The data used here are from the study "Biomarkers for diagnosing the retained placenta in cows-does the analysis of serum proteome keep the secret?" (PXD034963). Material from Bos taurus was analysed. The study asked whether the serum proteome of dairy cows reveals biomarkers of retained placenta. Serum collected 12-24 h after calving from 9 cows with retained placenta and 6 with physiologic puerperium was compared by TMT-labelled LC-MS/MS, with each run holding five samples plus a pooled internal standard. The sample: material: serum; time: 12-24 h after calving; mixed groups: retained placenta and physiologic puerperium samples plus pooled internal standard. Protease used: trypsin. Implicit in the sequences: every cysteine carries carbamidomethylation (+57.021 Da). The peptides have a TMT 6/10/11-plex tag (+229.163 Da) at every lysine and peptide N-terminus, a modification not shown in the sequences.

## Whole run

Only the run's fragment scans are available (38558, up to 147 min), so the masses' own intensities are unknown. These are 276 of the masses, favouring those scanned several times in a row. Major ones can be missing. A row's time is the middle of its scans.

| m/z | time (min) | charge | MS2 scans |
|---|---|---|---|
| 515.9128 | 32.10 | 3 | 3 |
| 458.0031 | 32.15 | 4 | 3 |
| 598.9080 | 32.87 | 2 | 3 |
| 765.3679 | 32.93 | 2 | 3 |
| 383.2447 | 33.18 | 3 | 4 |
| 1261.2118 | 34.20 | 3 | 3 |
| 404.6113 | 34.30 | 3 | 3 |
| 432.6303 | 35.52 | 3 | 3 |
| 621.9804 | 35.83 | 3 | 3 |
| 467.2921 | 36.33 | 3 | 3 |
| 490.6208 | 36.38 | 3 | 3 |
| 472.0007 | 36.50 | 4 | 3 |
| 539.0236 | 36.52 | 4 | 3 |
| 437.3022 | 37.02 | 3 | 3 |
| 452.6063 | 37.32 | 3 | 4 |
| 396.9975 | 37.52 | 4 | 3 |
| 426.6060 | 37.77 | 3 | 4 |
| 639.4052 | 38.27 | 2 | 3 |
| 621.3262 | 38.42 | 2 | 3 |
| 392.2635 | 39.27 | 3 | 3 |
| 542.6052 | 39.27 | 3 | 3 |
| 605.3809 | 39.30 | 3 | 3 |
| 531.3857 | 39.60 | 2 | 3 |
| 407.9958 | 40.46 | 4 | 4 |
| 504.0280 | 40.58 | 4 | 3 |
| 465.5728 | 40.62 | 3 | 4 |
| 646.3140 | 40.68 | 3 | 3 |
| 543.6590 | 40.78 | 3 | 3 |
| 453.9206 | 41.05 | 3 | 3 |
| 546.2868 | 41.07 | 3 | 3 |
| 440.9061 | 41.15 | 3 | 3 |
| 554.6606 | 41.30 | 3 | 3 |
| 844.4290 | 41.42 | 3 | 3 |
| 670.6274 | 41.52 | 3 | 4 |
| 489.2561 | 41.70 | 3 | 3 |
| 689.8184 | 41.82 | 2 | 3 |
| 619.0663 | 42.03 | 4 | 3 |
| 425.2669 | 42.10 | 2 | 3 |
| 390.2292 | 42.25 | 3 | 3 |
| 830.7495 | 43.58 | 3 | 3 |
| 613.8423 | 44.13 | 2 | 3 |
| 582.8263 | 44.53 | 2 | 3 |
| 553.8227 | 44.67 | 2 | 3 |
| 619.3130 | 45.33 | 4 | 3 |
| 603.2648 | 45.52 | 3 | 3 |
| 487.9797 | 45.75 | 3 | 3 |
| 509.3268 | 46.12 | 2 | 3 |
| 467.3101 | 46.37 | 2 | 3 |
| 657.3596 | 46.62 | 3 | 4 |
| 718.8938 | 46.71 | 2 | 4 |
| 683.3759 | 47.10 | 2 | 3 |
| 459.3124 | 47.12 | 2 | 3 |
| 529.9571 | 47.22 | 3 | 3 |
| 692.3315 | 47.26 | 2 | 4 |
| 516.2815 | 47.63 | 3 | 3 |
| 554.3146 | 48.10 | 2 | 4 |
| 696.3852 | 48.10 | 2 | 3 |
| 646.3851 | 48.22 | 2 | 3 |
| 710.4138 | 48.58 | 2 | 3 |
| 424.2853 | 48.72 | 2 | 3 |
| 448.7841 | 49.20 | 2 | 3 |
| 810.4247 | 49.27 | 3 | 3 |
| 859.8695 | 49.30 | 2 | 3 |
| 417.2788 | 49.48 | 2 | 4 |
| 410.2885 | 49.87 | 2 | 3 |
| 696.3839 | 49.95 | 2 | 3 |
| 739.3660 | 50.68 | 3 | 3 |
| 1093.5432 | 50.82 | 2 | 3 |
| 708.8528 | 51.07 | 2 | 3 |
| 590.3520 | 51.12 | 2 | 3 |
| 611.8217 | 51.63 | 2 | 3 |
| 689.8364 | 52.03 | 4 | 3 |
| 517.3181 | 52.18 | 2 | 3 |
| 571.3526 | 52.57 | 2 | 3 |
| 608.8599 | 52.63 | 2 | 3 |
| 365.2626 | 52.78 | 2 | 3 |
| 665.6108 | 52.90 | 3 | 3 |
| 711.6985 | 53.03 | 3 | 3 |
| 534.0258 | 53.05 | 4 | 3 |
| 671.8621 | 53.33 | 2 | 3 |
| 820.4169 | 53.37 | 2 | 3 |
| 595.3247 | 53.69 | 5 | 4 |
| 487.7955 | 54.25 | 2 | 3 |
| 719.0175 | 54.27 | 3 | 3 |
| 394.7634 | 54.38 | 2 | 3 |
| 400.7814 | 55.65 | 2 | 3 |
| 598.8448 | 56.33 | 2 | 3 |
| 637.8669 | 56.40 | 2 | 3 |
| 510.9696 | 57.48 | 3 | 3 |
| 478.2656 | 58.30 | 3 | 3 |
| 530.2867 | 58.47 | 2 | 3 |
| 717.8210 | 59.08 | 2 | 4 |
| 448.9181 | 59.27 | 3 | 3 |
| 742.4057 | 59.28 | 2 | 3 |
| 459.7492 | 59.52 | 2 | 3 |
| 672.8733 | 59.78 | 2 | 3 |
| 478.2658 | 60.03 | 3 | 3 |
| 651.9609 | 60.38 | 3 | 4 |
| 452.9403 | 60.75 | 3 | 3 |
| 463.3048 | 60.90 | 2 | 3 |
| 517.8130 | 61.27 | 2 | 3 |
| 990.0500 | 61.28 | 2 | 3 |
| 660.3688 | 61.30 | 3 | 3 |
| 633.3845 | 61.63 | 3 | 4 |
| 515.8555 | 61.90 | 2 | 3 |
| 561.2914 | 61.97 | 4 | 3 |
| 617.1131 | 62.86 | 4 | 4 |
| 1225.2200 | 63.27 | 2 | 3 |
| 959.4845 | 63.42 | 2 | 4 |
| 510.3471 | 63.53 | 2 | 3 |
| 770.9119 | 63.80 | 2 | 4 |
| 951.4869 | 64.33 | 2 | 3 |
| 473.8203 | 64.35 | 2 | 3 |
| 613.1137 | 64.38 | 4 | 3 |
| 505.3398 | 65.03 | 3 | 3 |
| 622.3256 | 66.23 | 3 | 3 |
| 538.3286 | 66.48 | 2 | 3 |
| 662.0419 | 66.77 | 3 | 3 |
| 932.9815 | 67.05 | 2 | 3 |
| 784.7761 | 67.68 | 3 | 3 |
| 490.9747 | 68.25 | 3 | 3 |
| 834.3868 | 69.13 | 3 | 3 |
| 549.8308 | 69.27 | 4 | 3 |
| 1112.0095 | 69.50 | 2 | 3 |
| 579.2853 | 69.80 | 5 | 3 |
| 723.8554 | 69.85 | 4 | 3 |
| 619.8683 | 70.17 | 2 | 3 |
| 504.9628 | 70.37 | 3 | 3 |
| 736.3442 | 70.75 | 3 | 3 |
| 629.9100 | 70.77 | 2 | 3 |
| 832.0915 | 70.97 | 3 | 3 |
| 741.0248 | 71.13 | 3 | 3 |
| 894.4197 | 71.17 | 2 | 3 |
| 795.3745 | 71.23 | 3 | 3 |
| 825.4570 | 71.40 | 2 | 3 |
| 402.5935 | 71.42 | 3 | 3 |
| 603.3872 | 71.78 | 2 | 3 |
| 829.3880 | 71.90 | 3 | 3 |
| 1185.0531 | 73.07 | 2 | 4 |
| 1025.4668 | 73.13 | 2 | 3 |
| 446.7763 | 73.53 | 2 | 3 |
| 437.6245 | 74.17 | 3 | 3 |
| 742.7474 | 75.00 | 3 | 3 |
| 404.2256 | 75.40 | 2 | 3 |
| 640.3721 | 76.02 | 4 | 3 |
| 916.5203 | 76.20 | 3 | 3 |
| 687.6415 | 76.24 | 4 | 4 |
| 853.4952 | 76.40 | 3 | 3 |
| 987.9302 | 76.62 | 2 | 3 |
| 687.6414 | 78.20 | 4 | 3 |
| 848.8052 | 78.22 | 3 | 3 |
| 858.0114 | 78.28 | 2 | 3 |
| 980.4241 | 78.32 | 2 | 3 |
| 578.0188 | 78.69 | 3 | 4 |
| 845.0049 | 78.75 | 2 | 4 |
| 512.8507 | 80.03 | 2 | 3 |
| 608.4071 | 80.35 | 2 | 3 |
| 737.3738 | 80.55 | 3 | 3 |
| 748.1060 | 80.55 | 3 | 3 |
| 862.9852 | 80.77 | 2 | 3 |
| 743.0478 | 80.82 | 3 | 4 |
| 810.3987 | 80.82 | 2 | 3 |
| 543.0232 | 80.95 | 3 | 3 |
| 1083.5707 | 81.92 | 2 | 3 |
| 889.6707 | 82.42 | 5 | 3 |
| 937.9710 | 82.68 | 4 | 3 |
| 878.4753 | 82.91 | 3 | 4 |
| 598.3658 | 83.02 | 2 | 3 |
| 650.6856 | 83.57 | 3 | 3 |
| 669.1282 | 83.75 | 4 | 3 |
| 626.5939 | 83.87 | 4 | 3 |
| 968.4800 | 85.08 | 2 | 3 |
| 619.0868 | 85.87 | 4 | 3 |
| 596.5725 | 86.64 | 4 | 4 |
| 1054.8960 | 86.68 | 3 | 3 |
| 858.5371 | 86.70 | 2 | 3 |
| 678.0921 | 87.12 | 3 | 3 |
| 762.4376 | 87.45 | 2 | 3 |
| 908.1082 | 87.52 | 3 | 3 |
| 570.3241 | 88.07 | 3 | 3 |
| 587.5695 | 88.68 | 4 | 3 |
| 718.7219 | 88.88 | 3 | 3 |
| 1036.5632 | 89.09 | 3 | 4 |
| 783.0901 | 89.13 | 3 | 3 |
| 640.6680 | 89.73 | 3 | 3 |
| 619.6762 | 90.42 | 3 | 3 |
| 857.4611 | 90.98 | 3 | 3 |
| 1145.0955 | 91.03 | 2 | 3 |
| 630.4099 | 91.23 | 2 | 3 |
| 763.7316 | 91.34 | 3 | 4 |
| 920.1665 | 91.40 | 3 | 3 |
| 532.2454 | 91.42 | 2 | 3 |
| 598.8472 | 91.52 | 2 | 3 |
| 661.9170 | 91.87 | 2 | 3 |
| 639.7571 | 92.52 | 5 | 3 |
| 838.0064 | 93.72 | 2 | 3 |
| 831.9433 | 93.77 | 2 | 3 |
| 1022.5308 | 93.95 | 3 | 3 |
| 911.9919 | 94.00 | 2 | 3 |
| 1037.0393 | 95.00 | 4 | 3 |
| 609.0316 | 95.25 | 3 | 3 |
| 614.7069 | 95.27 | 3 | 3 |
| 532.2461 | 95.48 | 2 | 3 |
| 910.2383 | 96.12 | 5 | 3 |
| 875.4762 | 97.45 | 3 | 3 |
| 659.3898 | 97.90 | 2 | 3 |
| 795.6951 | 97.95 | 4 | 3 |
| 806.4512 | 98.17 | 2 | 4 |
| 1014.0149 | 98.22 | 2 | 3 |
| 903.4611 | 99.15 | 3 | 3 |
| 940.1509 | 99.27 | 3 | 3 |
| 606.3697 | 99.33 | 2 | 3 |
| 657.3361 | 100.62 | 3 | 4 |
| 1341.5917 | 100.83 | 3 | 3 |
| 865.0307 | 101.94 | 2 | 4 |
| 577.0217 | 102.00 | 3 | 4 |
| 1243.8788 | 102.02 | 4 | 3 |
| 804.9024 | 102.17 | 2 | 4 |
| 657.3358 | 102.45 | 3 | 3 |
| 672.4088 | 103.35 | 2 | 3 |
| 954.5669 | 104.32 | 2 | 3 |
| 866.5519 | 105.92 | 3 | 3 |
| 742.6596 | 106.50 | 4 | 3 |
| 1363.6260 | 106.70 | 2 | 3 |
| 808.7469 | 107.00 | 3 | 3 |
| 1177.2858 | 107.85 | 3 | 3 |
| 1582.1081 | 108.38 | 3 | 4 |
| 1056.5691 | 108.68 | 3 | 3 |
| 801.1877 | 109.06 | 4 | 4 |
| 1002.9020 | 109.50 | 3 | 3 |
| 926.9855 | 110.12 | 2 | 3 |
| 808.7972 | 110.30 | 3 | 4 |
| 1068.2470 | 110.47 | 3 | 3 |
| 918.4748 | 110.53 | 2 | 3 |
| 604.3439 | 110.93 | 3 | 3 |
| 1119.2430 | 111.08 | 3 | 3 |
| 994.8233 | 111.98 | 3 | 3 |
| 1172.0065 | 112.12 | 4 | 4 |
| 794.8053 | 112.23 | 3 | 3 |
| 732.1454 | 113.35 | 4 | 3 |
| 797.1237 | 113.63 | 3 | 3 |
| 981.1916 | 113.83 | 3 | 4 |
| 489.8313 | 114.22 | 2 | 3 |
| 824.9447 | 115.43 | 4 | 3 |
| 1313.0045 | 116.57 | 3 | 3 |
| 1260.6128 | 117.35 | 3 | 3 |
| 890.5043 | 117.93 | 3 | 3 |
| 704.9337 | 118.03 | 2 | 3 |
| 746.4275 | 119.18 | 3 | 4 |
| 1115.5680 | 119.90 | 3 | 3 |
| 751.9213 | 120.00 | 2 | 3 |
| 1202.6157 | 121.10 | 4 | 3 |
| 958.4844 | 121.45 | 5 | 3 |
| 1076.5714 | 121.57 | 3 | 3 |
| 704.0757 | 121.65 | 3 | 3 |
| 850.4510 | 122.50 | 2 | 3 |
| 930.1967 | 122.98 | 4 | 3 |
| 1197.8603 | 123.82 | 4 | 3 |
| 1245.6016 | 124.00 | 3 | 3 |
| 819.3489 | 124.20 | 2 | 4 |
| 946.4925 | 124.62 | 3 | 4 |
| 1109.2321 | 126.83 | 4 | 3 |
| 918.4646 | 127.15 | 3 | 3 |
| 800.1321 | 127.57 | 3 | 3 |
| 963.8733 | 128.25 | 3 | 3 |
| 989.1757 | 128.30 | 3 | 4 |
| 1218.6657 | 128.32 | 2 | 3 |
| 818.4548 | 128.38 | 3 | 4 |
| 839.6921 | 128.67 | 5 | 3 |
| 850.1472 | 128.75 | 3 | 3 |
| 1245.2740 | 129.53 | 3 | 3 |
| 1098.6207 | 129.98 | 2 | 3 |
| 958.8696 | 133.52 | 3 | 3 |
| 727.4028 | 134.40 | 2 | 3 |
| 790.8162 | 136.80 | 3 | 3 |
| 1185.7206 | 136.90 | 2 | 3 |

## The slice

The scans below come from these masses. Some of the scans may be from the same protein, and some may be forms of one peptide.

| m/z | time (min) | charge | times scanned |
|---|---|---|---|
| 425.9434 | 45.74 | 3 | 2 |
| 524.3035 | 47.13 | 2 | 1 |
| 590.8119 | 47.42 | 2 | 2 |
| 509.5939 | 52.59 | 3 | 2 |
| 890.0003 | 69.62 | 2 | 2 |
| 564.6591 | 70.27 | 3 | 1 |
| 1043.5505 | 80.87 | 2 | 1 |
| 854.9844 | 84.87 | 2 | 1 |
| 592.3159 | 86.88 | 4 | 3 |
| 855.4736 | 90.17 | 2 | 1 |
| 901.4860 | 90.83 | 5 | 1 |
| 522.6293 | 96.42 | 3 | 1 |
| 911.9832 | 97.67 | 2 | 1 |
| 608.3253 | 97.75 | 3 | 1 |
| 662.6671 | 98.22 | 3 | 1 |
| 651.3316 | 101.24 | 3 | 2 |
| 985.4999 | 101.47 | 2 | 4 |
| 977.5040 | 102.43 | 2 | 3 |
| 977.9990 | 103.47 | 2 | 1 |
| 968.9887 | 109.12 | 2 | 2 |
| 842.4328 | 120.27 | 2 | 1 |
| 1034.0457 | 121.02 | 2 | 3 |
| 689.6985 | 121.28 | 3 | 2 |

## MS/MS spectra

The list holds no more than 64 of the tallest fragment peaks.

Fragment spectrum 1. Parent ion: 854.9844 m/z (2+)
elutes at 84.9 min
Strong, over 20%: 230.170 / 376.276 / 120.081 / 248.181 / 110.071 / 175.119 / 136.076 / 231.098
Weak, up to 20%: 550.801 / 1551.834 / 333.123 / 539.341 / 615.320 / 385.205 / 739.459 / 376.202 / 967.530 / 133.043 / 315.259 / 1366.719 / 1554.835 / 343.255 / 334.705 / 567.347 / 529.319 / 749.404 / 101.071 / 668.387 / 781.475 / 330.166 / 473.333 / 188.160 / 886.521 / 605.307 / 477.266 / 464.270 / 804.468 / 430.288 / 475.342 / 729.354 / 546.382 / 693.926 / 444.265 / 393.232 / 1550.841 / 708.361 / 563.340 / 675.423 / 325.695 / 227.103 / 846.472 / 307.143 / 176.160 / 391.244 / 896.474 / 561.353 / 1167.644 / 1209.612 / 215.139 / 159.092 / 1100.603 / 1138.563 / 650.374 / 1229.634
Possible identities:
1. LGEYGFQNALIVR	secure
From: Albumin (ALB, P02769)
Matched peaks: 101.071 Imm-Q, 120.081 Imm-F, 136.076 Imm-Y, 175.119 y1, 230.170 whole tag, 315.259 a1, 334.705 y6-NH3 2+, 343.255 b1, 529.319 b3, 749.404 b5, 846.472 precursor-NH3 2+, 896.474 b6, 1209.612 b9, 1366.719 y12

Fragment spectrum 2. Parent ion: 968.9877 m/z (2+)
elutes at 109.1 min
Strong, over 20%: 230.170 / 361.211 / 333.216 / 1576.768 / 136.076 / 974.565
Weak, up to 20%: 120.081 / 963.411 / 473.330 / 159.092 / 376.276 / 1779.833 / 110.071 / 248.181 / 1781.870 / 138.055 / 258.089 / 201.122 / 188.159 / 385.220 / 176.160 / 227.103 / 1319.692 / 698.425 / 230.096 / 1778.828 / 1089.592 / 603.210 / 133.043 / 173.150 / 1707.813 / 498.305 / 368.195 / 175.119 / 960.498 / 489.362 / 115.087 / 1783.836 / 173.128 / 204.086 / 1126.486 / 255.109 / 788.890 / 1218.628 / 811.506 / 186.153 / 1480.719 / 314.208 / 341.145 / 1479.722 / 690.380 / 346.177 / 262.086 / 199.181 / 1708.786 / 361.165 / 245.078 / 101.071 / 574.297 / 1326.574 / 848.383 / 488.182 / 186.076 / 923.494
Possible identities:
1. MPCTEDYLSLILN[-17.0265]R	favoured
From: Albumin (ALB, P02769), if the peptide is right
Matched peaks: 133.043 Imm-C(cam), 136.076 Imm-Y, 173.128 int. LS-CO, 175.119 y1, 201.122 int. LS, 230.096 int. PC-CO, 230.170 whole tag, 245.078 int. ED, 255.109 y2-NH3, 258.089 int. PC, 262.086 int. CT, 314.208 int. LSL, 333.216 a1, 361.211 b1, 368.195 y3-NH3, 385.220 y3, 488.182 int. PCTE, 498.305 y4, 603.210 int. PCTED, 698.425 y6, 788.890 y13 2+, 811.506 y7, 848.383 b5, 963.411 b6, 974.565 y8, 1089.592 y9, 1126.486 b7, 1218.628 y10, 1319.692 y11, 1326.574 b9, 1479.722 y12, 1480.719 y12 M+1, 1576.768 y13

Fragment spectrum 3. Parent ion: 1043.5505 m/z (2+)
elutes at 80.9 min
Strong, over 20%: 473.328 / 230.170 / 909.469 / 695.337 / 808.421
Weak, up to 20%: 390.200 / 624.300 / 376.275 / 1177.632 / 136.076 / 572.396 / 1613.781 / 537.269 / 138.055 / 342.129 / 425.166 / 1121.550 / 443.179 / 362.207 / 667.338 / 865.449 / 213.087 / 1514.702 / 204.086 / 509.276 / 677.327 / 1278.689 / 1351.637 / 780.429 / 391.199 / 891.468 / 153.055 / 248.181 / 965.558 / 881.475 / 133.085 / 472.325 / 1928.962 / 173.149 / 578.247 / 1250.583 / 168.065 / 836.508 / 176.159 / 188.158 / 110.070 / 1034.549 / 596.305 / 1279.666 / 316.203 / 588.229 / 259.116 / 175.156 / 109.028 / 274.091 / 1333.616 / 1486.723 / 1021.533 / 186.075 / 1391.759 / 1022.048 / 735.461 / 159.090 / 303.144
Possible identities:
1. CFSALTPDETYVPK	secure
From: Albumin (ALB, P02769)
Matched peaks: 136.076 Imm-Y, 213.087 int. PD, 230.170 whole tag, 342.129 int. PDE, 362.207 a1, 376.275 y1, 390.200 b1, 443.179 int. TPDE, 473.328 y2, 509.276 a2, 537.269 b2, 572.396 y3, 596.305 a3, 624.300 b3, 677.327 b4-H2O, 695.337 b4, 735.461 y4, 780.429 a5, 808.421 b5, 836.508 y5, 881.475 a6, 909.469 b6, 965.558 y6, 1034.549 precursor-H2O 2+, 1121.550 b8, 1177.632 y8, 1250.583 b9, 1351.637 b10, 1391.759 y10, 1514.702 b11, 1613.781 b12

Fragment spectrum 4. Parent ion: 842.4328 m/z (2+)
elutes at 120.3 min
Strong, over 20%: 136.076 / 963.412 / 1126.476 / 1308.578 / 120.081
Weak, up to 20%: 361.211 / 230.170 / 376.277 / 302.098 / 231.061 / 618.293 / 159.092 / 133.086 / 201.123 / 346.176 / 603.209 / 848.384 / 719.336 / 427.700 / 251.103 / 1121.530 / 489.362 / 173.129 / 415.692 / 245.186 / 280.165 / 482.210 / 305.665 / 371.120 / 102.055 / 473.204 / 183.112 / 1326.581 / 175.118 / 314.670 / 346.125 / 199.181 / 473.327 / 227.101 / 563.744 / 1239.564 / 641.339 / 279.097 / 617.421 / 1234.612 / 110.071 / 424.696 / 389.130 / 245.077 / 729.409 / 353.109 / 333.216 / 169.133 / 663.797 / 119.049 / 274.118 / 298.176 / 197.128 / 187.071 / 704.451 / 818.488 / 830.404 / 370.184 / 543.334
Possible identities:
1. MPCTEDYLSLIL	secure
From: Albumin (ALB, P02769)
Matched peaks: 102.055 Imm-E, 136.076 Imm-Y, 173.129 int. LS-CO, 183.112 int. LS-H2O, 201.123 int. LS, 230.170 whole tag, 245.077 int. ED, 245.186 y2, 251.103 int. DY-CO, 279.097 int. DY, 333.216 a1, 346.125 int. TED, 361.211 b1, 603.209 int. PCTED, 618.293 b3, 719.336 b4, 848.384 b5, 963.412 b6, 1126.476 b7, 1239.564 b8, 1308.578 b9-H2O, 1326.581 b9

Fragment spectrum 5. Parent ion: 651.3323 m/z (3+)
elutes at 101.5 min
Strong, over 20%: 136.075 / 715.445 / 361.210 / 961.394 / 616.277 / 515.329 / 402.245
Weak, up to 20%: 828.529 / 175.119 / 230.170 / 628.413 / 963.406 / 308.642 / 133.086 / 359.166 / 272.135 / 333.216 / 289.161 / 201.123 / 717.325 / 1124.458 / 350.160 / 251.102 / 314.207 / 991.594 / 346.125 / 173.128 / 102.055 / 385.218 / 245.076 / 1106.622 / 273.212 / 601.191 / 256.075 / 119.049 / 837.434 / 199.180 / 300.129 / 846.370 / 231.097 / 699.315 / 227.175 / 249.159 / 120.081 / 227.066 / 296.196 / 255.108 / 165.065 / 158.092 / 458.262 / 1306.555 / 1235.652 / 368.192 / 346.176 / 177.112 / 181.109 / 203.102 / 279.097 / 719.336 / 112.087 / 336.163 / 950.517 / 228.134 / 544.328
Possible identities:
1. MP[+15.9949]CT[-18.0106]EDYLSLILNR	favoured
From: Albumin (ALB, P02769), if the peptide is right
Matched peaks: 102.055 Imm-E, 112.087 Imm-R-NH3, 136.075 Imm-Y, 158.092 y1-NH3, 173.128 int. LS-CO, 175.119 y1, 199.180 int. LI-CO, 201.123 int. LS, 227.066 int. ED-H2O, 227.175 int. LI, 228.134 int. LN, 230.170 whole tag, 245.076 int. ED, 251.102 int. DY-CO, 272.135 y2-NH3, 279.097 int. DY, 289.161 y2, 296.196 int. LSL-H2O, 314.207 int. LSL, 333.216 a1, 361.210 b1, 385.218 y3-NH3, 402.245 y3, 515.329 y4, 601.191 int. P[+15.9949]CT[-18.0106]ED, 616.277 b3-H2O, 628.413 y5, 699.315 b4-H2O, 715.445 y6, 717.325 b4, 828.529 y7, 846.370 b5, 961.394 b6, 991.594 y8, 1106.622 y9, 1124.458 b7, 1235.652 y10, 1306.555 b9-H2O

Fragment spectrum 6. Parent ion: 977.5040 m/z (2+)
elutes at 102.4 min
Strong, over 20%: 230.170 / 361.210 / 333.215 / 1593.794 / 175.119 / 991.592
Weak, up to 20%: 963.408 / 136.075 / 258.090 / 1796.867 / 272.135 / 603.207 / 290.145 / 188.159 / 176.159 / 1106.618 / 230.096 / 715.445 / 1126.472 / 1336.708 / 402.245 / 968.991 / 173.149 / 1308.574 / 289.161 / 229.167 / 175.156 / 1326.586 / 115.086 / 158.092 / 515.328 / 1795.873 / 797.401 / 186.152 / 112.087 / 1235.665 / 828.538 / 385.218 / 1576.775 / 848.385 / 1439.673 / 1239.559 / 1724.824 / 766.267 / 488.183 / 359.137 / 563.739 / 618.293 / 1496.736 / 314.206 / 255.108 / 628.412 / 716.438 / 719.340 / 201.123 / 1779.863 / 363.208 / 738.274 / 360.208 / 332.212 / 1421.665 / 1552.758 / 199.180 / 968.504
Relative to scan 4, this peptide measures about 270.14 Da heavier. Recurring here: scan 4's b1, b3, b4, b5, b6, b7, b8 and b9. Shifted by that mass: scan 4's y2 to 515.328 (y4 here).
Possible identities:
1. MPCTEDYLSLILNR	secure
From: Albumin (ALB, P02769)
Matched peaks: 112.087 Imm-R-NH3, 136.075 Imm-Y, 158.092 y1-NH3, 175.119 y1, 201.123 int. LS, 230.096 int. PC-CO, 230.170 whole tag, 258.090 int. PC, 272.135 y2-NH3, 289.161 y2, 314.206 int. LSL, 333.215 a1, 359.137 int. PCT, 361.210 b1, 385.218 y3-NH3, 402.245 y3, 488.183 int. PCTE, 515.328 y4, 603.207 int. PCTED, 618.293 b3, 628.412 y5, 715.445 y6, 719.340 b4, 766.267 int. PCTEDY, 797.401 y13 2+, 848.385 b5, 963.408 b6, 968.504 precursor-H2O 2+, 968.991 precursor-NH3 2+, 991.592 y8, 1106.618 y9, 1126.472 b7, 1235.665 y10, 1239.559 b8, 1308.574 b9-H2O, 1326.586 b9, 1336.708 y11, 1421.665 b10-H2O, 1439.673 b10, 1496.736 y12, 1552.758 b11, 1576.775 y13-NH3, 1593.794 y13

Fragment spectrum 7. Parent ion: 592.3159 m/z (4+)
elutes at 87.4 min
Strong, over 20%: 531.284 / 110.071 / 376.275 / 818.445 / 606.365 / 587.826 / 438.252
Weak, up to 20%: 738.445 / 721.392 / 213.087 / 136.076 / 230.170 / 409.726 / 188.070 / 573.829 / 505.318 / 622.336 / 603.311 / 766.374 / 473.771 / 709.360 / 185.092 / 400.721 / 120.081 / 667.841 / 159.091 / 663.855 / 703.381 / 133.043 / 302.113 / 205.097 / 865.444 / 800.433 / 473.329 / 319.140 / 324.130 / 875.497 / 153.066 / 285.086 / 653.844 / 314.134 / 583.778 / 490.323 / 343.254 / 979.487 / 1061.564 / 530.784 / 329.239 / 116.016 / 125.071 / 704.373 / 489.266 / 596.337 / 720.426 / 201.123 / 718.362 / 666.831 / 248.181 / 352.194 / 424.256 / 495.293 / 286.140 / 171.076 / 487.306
Possible identities:
1. LFTFHADICTLPDTEK	secure
From: Albumin (ALB, P02769)
Matched peaks: 110.071 Imm-H, 120.081 Imm-F, 133.043 Imm-C(cam), 185.092 int. PD-CO, 213.087 int. PD, 230.170 whole tag, 314.134 int. PDT, 324.130 int. HAD, 343.254 b1, 352.194 y4-H2O 2+, 376.275 y1, 400.721 y5-H2O 2+, 409.726 y5 2+, 438.252 b5 2+, 473.771 b6 2+, 487.306 y2-H2O, 490.323 b2, 505.318 y2, 531.284 b7 2+, 587.826 b8 2+, 606.365 y3, 667.841 b9 2+, 703.381 y4-H2O, 709.360 b10-H2O 2+, 718.362 b10 2+, 720.426 b4-H2O, 721.392 y4, 738.445 b4, 800.433 y5-H2O, 818.445 y5, 875.497 b5, 1061.564 b7

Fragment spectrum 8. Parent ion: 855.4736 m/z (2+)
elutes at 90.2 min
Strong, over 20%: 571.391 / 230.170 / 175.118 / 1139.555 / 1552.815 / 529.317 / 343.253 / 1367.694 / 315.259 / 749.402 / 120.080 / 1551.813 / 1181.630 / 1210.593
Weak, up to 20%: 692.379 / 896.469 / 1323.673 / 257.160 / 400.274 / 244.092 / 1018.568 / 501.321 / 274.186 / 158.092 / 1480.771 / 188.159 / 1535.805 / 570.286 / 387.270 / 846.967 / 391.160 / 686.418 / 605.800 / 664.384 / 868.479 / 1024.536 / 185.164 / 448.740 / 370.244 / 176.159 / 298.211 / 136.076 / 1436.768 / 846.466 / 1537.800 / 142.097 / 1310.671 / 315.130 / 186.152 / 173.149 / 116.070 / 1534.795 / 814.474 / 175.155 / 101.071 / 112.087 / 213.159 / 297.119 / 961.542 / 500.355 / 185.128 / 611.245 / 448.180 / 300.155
Against scan 1, the neutral mass is about 0.98 Da heavier. The peaks in common include scan 1's b1, b3, b5, b6 and y1. Moved by the same mass: scan 1's b9 to 1210.593, y12 to 1367.694.
Possible identities:
1. LGEYGFQN[+0.9840]ALIVR	secure
From: Albumin (ALB, P02769)
Matched peaks: 101.071 Imm-Q, 112.087 Imm-R-NH3, 120.080 Imm-F, 136.076 Imm-Y, 158.092 y1-NH3, 175.118 y1, 185.128 int. AL, 185.164 int. IV-CO, 213.159 int. IV, 230.170 whole tag, 244.092 int. QN[+0.9840], 257.160 y2-NH3, 274.186 y2, 298.211 int. ALI, 300.155 int. N[+0.9840]AL, 315.130 int. QN[+0.9840]A, 315.259 a1, 343.253 b1, 370.244 y3-NH3, 387.270 y3, 391.160 int. FQN[+0.9840], 400.274 b2, 448.180 int. GFQN[+0.9840], 500.355 y4, 501.321 a3, 529.317 b3, 571.391 y5, 664.384 a4, 686.418 y6, 692.379 b4, 749.402 b5, 814.474 y7, 846.466 precursor-H2O 2+, 846.967 precursor-NH3 2+, 868.479 a6, 896.469 b6, 961.542 y8, 1018.568 y9, 1024.536 b7, 1139.555 b8, 1181.630 y10, 1210.593 b9, 1310.671 y11, 1323.673 b10, 1367.694 y12, 1436.768 b11

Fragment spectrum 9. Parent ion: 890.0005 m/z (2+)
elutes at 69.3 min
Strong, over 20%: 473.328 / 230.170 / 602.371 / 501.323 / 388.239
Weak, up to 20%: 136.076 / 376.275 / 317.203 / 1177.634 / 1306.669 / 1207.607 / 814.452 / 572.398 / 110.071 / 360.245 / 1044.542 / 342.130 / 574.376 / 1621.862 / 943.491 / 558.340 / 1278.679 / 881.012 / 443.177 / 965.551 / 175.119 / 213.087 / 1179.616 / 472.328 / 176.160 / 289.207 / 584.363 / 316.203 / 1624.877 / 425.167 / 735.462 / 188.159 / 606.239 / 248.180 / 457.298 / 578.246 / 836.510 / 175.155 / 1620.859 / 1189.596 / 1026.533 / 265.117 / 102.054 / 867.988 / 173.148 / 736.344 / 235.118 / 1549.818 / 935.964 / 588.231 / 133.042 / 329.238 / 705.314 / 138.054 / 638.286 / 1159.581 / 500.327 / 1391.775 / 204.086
Against scan 3, this peptide measures about 307.10 Da lighter. The peaks in common include scan 3's y1, y2, y3, y4, y5, y6, y8 and y10. Moved by the same mass: scan 3's b3 to 317.203 (b1 here), b4 to 388.239 (b2 here), b5 to 501.323 (b3 here), b6 to 602.371 (b4 here), b8 to 814.452 (b6 here).
Possible identities:
1. SALTPDETYVPK	secure
From: Albumin (ALB, P02769)
Matched peaks: 102.054 Imm-E, 136.076 Imm-Y, 213.087 int. PD, 230.170 whole tag, 265.117 int. TY, 289.207 a1, 317.203 b1, 342.130 int. PDE, 360.245 a2, 376.275 y1, 388.239 b2, 443.177 int. TPDE, 473.328 y2, 501.323 b3, 572.398 y3, 574.376 a4, 584.363 b4-H2O, 602.371 b4, 606.239 int. PDETY, 705.314 int. PDETYV, 735.462 y4, 814.452 b6, 836.510 y5, 943.491 b7, 965.551 y6, 1026.533 b8-H2O, 1044.542 b8, 1177.634 y8, 1179.616 a9, 1189.596 b9-H2O, 1207.607 b9, 1278.679 y9, 1306.669 b10, 1391.775 y10

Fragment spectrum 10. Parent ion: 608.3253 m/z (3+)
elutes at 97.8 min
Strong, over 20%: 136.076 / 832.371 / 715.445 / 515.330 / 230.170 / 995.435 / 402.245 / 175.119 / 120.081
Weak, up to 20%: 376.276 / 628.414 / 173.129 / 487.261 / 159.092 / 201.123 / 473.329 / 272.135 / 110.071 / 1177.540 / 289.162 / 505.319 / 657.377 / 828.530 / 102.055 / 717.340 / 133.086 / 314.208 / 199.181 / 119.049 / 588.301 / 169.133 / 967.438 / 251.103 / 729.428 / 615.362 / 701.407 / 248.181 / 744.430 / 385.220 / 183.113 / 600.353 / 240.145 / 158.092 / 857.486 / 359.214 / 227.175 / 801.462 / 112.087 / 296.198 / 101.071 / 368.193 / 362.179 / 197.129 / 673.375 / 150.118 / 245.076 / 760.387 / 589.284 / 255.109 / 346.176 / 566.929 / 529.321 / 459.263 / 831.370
Relative to scan 6, this peptide measures about 131.04 Da lighter. The peaks in common include that scan's y1, y2, y3, y4, y5 and y6. Moved by the same mass: scan 6's b4 to 588.301 (b3 here), b5 to 717.340 (b4 here), b6 to 832.371 (b5 here), b7 to 995.435 (b6 here).
Possible identities:
1. PCTEDYLSLILNR	secure
From: Albumin (ALB, P02769)
Matched peaks: 102.055 Imm-E, 112.087 Imm-R-NH3, 136.076 Imm-Y, 158.092 y1-NH3, 173.129 int. LS-CO, 175.119 y1, 183.113 int. LS-H2O, 199.181 int. LI-CO, 201.123 int. LS, 227.175 int. LI, 230.170 whole tag, 245.076 int. ED, 272.135 y2-NH3, 289.162 y2, 296.198 int. LSL-H2O, 314.208 int. LSL, 385.220 y3-NH3, 402.245 y3, 459.263 a2, 515.330 y4, 588.301 b3, 628.414 y5, 715.445 y6, 717.340 b4, 828.530 y7, 832.371 b5, 967.438 a6, 995.435 b6, 1177.540 b8-H2O

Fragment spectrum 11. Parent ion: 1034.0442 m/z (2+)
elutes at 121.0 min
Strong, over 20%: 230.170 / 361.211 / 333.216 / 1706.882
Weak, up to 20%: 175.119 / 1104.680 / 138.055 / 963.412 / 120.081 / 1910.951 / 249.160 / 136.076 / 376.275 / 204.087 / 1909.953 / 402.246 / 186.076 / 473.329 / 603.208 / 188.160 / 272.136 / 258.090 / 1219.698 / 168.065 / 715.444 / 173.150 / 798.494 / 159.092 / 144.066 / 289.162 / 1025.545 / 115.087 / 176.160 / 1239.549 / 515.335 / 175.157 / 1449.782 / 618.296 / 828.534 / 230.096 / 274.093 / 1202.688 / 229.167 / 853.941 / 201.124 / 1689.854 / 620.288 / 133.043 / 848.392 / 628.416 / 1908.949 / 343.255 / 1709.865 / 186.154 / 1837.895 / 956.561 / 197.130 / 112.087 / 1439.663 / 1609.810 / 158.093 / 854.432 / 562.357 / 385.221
Relative to scan 6, this peptide measures about 113.08 Da heavier. The peaks in common include scan 6's b1, b3, b5, b6, b8 and b10. Shifted by that mass: scan 6's y2 to 402.246 (y3 here), y3 to 515.335 (y4 here), y4 to 628.416 (y5 here), y6 to 828.534 (y7 here), y8 to 1104.680 (y9 here).
Possible identities:
1. MPCTEDYLSLILNRL	secure
From: Albumin (ALB, P02769)
Matched peaks: 112.087 Imm-R-NH3, 133.043 Imm-C(cam), 136.076 Imm-Y, 201.124 int. LS, 230.096 int. PC-CO, 230.170 whole tag, 258.090 int. PC, 333.216 a1, 361.211 b1, 385.221 y3-NH3, 402.246 y3, 515.335 y4, 603.208 int. PCTED, 618.296 b3, 628.416 y5, 828.534 y7, 848.392 b5, 853.941 y14 2+, 963.412 b6, 1025.545 precursor-NH3 2+, 1104.680 y9, 1202.688 y10-NH3, 1219.698 y10, 1239.549 b8, 1439.663 b10, 1449.782 y12, 1609.810 y13, 1689.854 y14-NH3, 1706.882 y14

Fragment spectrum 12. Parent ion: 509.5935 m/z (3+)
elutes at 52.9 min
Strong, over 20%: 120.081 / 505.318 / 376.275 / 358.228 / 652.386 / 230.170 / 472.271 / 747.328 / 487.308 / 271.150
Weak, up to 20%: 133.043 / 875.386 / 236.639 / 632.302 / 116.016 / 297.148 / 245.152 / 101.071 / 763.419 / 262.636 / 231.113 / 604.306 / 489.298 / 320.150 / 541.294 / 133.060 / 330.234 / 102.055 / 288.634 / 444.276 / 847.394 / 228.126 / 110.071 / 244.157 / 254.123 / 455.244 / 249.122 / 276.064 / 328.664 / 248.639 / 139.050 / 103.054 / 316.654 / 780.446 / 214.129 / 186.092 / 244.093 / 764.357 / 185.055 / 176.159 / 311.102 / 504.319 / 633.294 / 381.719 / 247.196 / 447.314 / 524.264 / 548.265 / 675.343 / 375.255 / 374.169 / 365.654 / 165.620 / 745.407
Possible identities:
1. QNCDQFEK	secure
From: Albumin (ALB, P02769)
Matched peaks: 101.071 Imm-Q, 102.055 Imm-E, 120.081 Imm-F, 133.043 Imm-C(cam), 230.170 whole tag, 244.093 int. DQ, 244.157 y2-H2O 2+, 276.064 int. CD, 330.234 a1, 358.228 b1, 376.275 y1, 381.719 y4-H2O 2+, 444.276 a2, 455.244 b2-NH3, 472.271 b2, 487.308 y2-H2O, 505.318 y2, 604.306 a3, 632.302 b3, 652.386 y3, 747.328 b4, 763.419 y4-NH3, 780.446 y4, 847.394 a5, 875.386 b5

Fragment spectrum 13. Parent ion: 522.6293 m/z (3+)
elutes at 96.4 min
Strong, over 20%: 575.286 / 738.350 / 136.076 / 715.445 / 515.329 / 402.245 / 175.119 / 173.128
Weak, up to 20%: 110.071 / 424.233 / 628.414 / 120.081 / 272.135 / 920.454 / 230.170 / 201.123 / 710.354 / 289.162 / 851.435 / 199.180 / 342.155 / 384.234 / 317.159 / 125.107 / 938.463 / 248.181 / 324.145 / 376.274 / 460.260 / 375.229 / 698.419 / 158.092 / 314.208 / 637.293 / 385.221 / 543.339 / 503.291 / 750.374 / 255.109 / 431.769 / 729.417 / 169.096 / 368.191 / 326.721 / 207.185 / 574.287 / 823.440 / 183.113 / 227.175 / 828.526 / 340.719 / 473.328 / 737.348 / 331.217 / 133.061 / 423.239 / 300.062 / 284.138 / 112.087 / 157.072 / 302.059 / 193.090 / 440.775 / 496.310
Against scan 10, the neutral mass is about 257.09 Da lighter. Recurring here: scan 10's y1, y2, y3, y4, y5, y6 and y7. Moved by the same mass: that scan's b3 to 331.217 (b1 here), b4 to 460.260 (b2 here), b5 to 575.286 (b3 here), b6 to 738.350 (b4 here).
Possible identities:
1. TEDYLSLILNR	secure
From: Albumin (ALB, P02769)
Matched peaks: 112.087 Imm-R-NH3, 136.076 Imm-Y, 158.092 y1-NH3, 173.128 int. LS-CO, 175.119 y1, 183.113 int. LS-H2O, 199.180 int. LI-CO, 201.123 int. LS, 227.175 int. LI, 230.170 whole tag, 272.135 y2-NH3, 289.162 y2, 314.208 int. LSL, 331.217 b1, 384.234 y3-H2O, 385.221 y3-NH3, 402.245 y3, 460.260 b2, 515.329 y4, 575.286 b3, 628.414 y5, 698.419 y6-NH3, 710.354 a4, 715.445 y6, 738.350 b4, 823.440 a5, 828.526 y7, 851.435 b5, 920.454 b6-H2O, 938.463 b6

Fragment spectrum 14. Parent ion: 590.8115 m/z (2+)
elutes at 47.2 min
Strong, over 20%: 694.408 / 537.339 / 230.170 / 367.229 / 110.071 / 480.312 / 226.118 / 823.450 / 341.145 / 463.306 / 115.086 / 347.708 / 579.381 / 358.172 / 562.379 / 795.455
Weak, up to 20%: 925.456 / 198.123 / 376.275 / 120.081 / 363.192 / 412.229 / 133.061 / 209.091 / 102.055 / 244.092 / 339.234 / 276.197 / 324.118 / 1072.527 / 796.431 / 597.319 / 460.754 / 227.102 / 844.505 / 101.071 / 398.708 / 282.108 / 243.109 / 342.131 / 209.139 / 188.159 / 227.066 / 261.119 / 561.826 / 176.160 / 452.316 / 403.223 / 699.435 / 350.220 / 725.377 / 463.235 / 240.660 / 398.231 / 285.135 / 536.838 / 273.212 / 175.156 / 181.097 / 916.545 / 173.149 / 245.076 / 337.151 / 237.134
Possible identities:
1. HLVDEPQN	secure
From: Albumin (ALB, P02769)
Matched peaks: 101.071 Imm-Q, 102.055 Imm-E, 110.071 Imm-H, 133.061 y1, 198.123 int. PQ-CO, 209.091 int. EP-H2O, 226.118 int. PQ, 227.066 int. DE-H2O, 227.102 int. EP, 230.170 whole tag, 243.109 y2-H2O, 244.092 y2-NH3, 245.076 int. DE, 261.119 y2, 324.118 int. DEP-H2O, 339.234 a1, 341.145 y3-NH3, 342.131 int. DEP, 347.708 b4 2+, 358.172 y3, 367.229 b1, 403.223 b5-H2O 2+, 412.229 b5 2+, 452.316 a2, 460.754 b6 2+, 480.312 b2, 579.381 b3, 694.408 b4, 795.455 a5, 823.450 b5

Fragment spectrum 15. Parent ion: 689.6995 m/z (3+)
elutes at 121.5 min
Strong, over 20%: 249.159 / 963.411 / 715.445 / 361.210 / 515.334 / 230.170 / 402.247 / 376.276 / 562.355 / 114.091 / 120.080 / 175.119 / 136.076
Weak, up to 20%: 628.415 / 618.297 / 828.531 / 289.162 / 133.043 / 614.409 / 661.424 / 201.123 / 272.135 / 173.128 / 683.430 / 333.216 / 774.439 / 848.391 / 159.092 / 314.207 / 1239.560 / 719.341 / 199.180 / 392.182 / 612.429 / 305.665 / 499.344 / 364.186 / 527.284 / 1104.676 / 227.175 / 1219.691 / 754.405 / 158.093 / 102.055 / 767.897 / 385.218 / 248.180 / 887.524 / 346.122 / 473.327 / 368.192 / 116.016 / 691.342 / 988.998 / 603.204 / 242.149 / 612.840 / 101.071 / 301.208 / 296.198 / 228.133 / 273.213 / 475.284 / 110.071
Same neutral mass as scan 11, in a different charge state. Shared peaks include scan 11's b6, b8, y3, y4, y5, y7, y9 and y10.
Possible identities:
1. MPCTEDYLSLILNRL	probable
From: Albumin (ALB, P02769)
Matched peaks: 102.055 Imm-E, 114.091 y1-H2O, 133.043 Imm-C(cam), 136.076 Imm-Y, 230.170 whole tag, 296.198 int. LSL-H2O, 314.207 int. LSL, 333.216 a1, 346.122 int. TED, 361.210 b1, 364.186 int. YLS, 385.218 y3-NH3, 392.182 int. DYL, 402.247 y3, 515.334 y4, 603.204 int. PCTED, 618.297 b3, 628.415 y5, 719.341 b4, 828.531 y7, 848.391 b5, 963.411 b6, 1104.676 y9, 1219.691 y10, 1239.560 b8

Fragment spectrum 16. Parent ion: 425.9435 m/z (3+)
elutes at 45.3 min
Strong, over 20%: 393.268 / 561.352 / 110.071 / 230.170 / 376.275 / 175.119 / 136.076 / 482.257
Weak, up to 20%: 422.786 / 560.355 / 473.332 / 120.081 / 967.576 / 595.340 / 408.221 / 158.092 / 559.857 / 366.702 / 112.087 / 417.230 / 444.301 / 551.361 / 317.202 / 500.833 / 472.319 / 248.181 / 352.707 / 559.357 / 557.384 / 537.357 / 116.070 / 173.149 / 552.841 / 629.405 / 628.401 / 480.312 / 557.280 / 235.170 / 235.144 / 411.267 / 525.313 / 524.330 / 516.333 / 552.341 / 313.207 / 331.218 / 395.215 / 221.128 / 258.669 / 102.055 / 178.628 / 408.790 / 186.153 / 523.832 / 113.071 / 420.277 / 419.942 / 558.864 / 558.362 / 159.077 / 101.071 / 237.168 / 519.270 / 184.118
Possible identities:
1. SLGKVGTR	probable
From: Albumin (ALB, P02769)
Matched peaks: 112.087 Imm-R-NH3, 158.092 y1-NH3, 175.119 y1, 230.170 whole tag, 317.202 b1, 419.942 precursor-H2O 3+, 420.277 precursor-H2O 3+ M+1, 422.786 b4 2+, 472.319 b5 2+, 480.312 y7 2+, 500.833 b6 2+, 551.361 b7 2+

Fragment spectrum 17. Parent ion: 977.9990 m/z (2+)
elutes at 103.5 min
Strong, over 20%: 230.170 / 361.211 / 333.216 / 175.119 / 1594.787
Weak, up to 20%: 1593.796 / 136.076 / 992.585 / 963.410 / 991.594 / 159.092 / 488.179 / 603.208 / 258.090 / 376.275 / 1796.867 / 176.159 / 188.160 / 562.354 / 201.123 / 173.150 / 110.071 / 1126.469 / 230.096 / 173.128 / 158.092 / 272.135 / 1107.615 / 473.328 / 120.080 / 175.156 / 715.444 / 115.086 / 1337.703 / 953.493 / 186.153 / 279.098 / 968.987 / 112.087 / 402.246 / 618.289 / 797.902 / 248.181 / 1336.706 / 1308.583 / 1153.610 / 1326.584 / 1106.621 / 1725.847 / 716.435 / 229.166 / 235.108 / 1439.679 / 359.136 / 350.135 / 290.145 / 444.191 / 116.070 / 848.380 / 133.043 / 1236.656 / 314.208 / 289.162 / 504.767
Possible identities:
1. MPCTEDYLSLILNR picked at isotope +1	probable
From: Albumin (ALB, P02769)
Matched peaks: 112.087 Imm-R-NH3, 133.043 Imm-C(cam), 136.076 Imm-Y, 158.092 y1-NH3, 173.128 int. LS-CO, 175.119 y1, 201.123 int. LS, 230.096 int. PC-CO, 230.170 whole tag, 258.090 int. PC, 272.135 y2-NH3, 279.098 int. DY, 289.162 y2, 314.208 int. LSL, 333.216 a1, 359.136 int. PCT, 361.211 b1, 402.246 y3, 488.179 int. PCTE, 603.208 int. PCTED, 618.289 b3, 715.444 y6, 848.380 b5, 963.410 b6, 968.987 precursor-NH3 2+, 991.594 y8, 1106.621 y9, 1107.615 y9 M+1, 1126.469 b7, 1308.583 b9-H2O, 1326.584 b9, 1336.706 y11, 1337.703 y11 M+1, 1439.679 b10, 1593.796 y13, 1594.787 y13 M+1

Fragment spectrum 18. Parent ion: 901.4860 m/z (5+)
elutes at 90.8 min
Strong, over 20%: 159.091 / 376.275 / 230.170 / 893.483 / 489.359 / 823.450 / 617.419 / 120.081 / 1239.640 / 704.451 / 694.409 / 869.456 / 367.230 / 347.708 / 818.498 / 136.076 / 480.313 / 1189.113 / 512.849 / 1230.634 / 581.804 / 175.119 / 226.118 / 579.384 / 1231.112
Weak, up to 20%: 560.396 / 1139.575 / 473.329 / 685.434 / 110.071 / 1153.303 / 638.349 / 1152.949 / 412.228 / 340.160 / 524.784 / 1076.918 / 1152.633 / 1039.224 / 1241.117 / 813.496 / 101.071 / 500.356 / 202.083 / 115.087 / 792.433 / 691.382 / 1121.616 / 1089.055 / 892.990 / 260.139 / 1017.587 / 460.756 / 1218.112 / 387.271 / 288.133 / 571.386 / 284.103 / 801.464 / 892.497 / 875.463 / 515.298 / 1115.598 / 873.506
Relative to scan 14, the neutral mass is about 3322.79 Da heavier. Shared peaks include scan 14's b1, b2, b3, b4, b4 2+, b5, b5 2+ and b6 2+.
Possible identities:
1. HLVDEPQNLIKQNCDQFEKLGEYGFQNALIVR	secure
From: Albumin (ALB, P02769)
Matched peaks: 101.071 Imm-Q, 110.071 Imm-H, 120.081 Imm-F, 136.076 Imm-Y, 175.119 y1, 230.170 whole tag, 340.160 int. PQN, 347.708 b4 2+, 367.230 b1, 387.271 y3, 412.228 b5 2+, 460.756 b6 2+, 480.313 b2, 500.356 y4, 524.784 b7 2+, 571.386 y5, 579.384 b3, 581.804 b8 2+, 638.349 b9 2+, 685.434 y6, 694.409 b4, 813.496 y7, 823.450 b5, 1017.587 y9, 1039.224 y22 3+, 1076.918 y23 3+, 1152.633 y25 3+

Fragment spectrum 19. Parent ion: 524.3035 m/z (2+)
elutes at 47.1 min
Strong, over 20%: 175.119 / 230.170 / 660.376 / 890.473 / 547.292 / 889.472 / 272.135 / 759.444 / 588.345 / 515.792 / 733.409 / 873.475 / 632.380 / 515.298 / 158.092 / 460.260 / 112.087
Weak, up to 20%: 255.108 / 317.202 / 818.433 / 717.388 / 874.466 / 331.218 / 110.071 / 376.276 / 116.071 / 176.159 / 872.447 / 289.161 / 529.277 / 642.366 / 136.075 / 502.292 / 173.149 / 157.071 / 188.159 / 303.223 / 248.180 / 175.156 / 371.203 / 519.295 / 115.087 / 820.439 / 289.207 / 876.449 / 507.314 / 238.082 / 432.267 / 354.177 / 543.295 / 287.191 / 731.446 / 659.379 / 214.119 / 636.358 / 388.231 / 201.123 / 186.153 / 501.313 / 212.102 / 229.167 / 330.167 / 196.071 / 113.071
Possible identities:
1. TESLVNR	secure
From: Albumin (ALB, P02769)
Matched peaks: 112.087 Imm-R-NH3, 158.092 y1-NH3, 175.119 y1, 201.123 int. SL, 214.119 int. VN, 230.170 whole tag, 272.135 y2-NH3, 289.161 y2, 303.223 a1, 330.167 int. ESL, 331.218 b1, 371.203 y3-NH3, 388.231 y3, 432.267 a2, 460.260 b2, 501.313 y4, 515.298 precursor-H2O 2+, 515.792 precursor-NH3 2+, 519.295 a3, 529.277 b3-H2O, 547.292 b3, 588.345 y5, 632.380 a4, 642.366 b4-H2O, 660.376 b4, 717.388 y6, 731.446 a5, 759.444 b5

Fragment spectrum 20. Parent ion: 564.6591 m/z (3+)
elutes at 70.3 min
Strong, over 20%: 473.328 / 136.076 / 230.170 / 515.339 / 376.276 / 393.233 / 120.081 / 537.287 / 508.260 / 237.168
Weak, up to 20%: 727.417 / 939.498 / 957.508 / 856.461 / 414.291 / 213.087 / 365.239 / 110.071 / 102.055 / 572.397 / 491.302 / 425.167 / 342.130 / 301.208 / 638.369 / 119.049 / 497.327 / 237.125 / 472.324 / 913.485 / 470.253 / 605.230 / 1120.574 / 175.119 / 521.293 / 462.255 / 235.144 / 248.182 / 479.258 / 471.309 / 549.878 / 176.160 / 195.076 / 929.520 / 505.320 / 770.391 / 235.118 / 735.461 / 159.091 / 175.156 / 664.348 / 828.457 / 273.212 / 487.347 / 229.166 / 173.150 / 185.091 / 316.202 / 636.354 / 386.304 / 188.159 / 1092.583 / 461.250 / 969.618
Compared with scan 9, the neutral mass is about 87.03 Da lighter. Recurring here: scan 9's y1, y2, y3 and y4. Shifted by that mass: scan 9's b2 to 301.208 (b1 here), b3 to 414.291 (b2 here), b4 to 515.339 (b3 here), b6 to 727.417 (b5 here), b7 to 856.461 (b6 here).
Possible identities:
1. ALTPDETYVPK	secure
From: Albumin (ALB, P02769)
Matched peaks: 102.055 Imm-E, 136.076 Imm-Y, 185.091 int. PD-CO, 213.087 int. PD, 230.170 whole tag, 237.168 y2 2+, 273.212 a1, 301.208 b1, 342.130 int. PDE, 376.276 y1, 414.291 b2, 473.328 y2, 487.347 a3, 497.327 b3-H2O, 515.339 b3, 572.397 y3, 727.417 b5, 735.461 y4, 856.461 b6, 929.520 a7, 939.498 b7-H2O, 957.508 b7, 1092.583 a8, 1120.574 b8

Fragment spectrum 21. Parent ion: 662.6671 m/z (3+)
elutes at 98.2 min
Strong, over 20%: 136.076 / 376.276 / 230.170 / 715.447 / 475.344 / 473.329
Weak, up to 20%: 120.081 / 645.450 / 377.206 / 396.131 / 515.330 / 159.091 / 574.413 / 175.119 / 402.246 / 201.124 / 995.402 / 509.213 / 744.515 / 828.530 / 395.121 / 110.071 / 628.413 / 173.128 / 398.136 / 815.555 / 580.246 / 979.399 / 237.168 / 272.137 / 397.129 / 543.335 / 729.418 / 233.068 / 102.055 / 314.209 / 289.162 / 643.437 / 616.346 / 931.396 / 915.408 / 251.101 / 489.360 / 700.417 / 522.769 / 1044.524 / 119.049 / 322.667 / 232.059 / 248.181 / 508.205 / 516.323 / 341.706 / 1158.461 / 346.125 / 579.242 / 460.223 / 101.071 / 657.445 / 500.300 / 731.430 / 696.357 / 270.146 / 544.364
Relative to scan 6, this peptide measures about 31.99 Da heavier. Shared peaks include that scan's y1, y2, y3, y4, y5 and y6. Moved by the same mass: scan 6's b6 to 995.402, b7 to 1158.461.
Possible identities:
1. M[+15.9949]P[+15.9949]CTEDYLSLILNR	favoured
From: Albumin (ALB, P02769), if the peptide is right
Matched peaks: 102.055 Imm-E, 136.076 Imm-Y, 175.119 y1, 230.170 whole tag, 272.137 y2-NH3, 289.162 y2, 314.209 int. LSL, 346.125 int. TED, 377.206 b1, 402.246 y3, 515.330 y4, 628.413 y5, 715.447 y6, 828.530 y7, 995.402 b6, 1158.461 b7

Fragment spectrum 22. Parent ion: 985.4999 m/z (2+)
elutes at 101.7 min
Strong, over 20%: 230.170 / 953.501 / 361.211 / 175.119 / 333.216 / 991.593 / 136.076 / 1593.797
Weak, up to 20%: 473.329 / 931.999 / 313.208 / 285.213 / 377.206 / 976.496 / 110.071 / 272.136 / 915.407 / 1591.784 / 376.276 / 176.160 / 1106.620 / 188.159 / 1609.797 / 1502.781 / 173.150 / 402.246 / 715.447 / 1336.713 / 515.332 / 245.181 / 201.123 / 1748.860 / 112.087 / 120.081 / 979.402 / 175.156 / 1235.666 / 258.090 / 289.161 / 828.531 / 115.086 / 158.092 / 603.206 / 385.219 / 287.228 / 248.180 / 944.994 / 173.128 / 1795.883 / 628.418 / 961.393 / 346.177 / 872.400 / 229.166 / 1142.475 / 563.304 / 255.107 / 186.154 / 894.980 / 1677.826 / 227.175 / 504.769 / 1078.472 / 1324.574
Against scan 6, this peptide measures about 15.99 Da heavier. The peaks in common include that scan's y4, y5, y6, y8, y9, y10, y11 and y13. Moved by the same mass: that scan's b1 to 377.206, b6 to 979.402, b7 to 1142.475.
Possible identities:
1. M[+15.9949]PCTEDYLSLILNR	secure
From: Albumin (ALB, P02769)
Matched peaks: 112.087 Imm-R-NH3, 136.076 Imm-Y, 158.092 y1-NH3, 175.119 y1, 230.170 whole tag, 272.136 y2-NH3, 289.161 y2, 377.206 b1, 385.219 y3-NH3, 402.246 y3, 515.332 y4, 603.206 int. PCTED, 628.418 y5, 715.447 y6, 828.531 y7, 915.407 b6-CH4SO, 953.501 precursor-CH4SO 2+, 961.393 b6-H2O, 976.496 precursor-H2O 2+, 979.402 b6, 991.593 y8, 1078.472 b7-CH4SO, 1106.620 y9, 1142.475 b7, 1235.666 y10, 1324.574 b9-H2O, 1336.713 y11, 1593.797 y13, 1795.883 b13

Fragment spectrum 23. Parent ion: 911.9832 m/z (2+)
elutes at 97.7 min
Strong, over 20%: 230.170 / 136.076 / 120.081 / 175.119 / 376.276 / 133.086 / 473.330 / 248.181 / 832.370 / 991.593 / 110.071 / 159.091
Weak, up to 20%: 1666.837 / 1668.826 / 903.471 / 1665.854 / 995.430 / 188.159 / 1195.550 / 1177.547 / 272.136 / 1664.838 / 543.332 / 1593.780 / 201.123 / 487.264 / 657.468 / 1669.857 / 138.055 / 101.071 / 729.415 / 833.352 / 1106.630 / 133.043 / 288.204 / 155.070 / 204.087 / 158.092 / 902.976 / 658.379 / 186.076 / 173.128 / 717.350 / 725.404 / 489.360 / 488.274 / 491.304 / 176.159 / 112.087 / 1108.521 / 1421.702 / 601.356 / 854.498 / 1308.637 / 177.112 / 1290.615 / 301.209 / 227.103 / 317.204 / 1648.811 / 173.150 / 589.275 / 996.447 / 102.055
Same neutral mass as scan 10, in a different charge state and at about the same time. Shared peaks include that scan's b4, b5, b6 and y1.
Possible identities:
1. PCTEDYLSLILNR	secure
From: Albumin (ALB, P02769)
Matched peaks: 102.055 Imm-E, 112.087 Imm-R-NH3, 133.043 Imm-C(cam), 136.076 Imm-Y, 158.092 y1-NH3, 175.119 y1, 230.170 whole tag, 272.136 y2-NH3, 717.350 b4, 832.370 b5, 902.976 precursor-H2O 2+, 903.471 precursor-NH3 2+, 991.593 y8, 995.430 b6, 1106.630 y9, 1108.521 b7, 1177.547 b8-H2O, 1195.550 b8, 1290.615 b9-H2O, 1308.637 b9, 1421.702 b10

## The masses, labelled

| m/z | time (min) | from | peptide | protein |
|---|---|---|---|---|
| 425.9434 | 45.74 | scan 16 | SLGKVGTR | ALB |
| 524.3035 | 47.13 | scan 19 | TESLVNR | ALB |
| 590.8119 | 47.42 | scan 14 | HLVDEPQN | ALB |
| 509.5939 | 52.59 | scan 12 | QNCDQFEK | ALB |
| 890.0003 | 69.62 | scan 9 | SALTPDETYVPK | ALB |
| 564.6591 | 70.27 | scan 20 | ALTPDETYVPK | ALB |
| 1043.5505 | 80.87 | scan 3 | CFSALTPDETYVPK | ALB |
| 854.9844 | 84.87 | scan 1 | LGEYGFQNALIVR | ALB |
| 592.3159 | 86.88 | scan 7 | LFTFHADICTLPDTEK | ALB |
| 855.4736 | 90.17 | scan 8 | LGEYGFQN[+0.9840]ALIVR | ALB |
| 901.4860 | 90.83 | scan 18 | HLVDEPQNLIKQNCDQFEKLGEYGFQNALIVR | ALB |
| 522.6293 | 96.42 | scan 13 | TEDYLSLILNR | ALB |
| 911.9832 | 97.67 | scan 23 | PCTEDYLSLILNR | ALB |
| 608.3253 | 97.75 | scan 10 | PCTEDYLSLILNR | ALB |
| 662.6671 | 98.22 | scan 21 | M[+15.9949]P[+15.9949]CTEDYLSLILNR (uncertain) | ALB, if the peptide is right |
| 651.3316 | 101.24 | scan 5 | MP[+15.9949]CT[-18.0106]EDYLSLILNR (uncertain) | ALB, if the peptide is right |
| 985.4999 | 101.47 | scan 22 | M[+15.9949]PCTEDYLSLILNR | ALB |
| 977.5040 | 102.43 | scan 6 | MPCTEDYLSLILNR | ALB |
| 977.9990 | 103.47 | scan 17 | MPCTEDYLSLILNR picked at isotope +1 | ALB |
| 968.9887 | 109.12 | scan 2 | MPCTEDYLSLILN[-17.0265]R (uncertain) | ALB, if the peptide is right |
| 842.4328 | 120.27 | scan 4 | MPCTEDYLSLIL | ALB |
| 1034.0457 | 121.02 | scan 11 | MPCTEDYLSLILNRL | ALB |
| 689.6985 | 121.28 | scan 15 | MPCTEDYLSLILNRL | ALB |

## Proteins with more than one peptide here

- Scans 1, 3, 4, 6, 7, 8, 9, 10, 11, 12, 13, 14, 15, 16, 17, 18, 19, 20, 22 and 23: 15 peptides of Albumin (ALB, P02769). These scans cover residues 402-433, 452-459, 469-483, 501-507, 510-523 and 529-544 of its 607 residues. Scans 2, 5 and 21 may belong here too.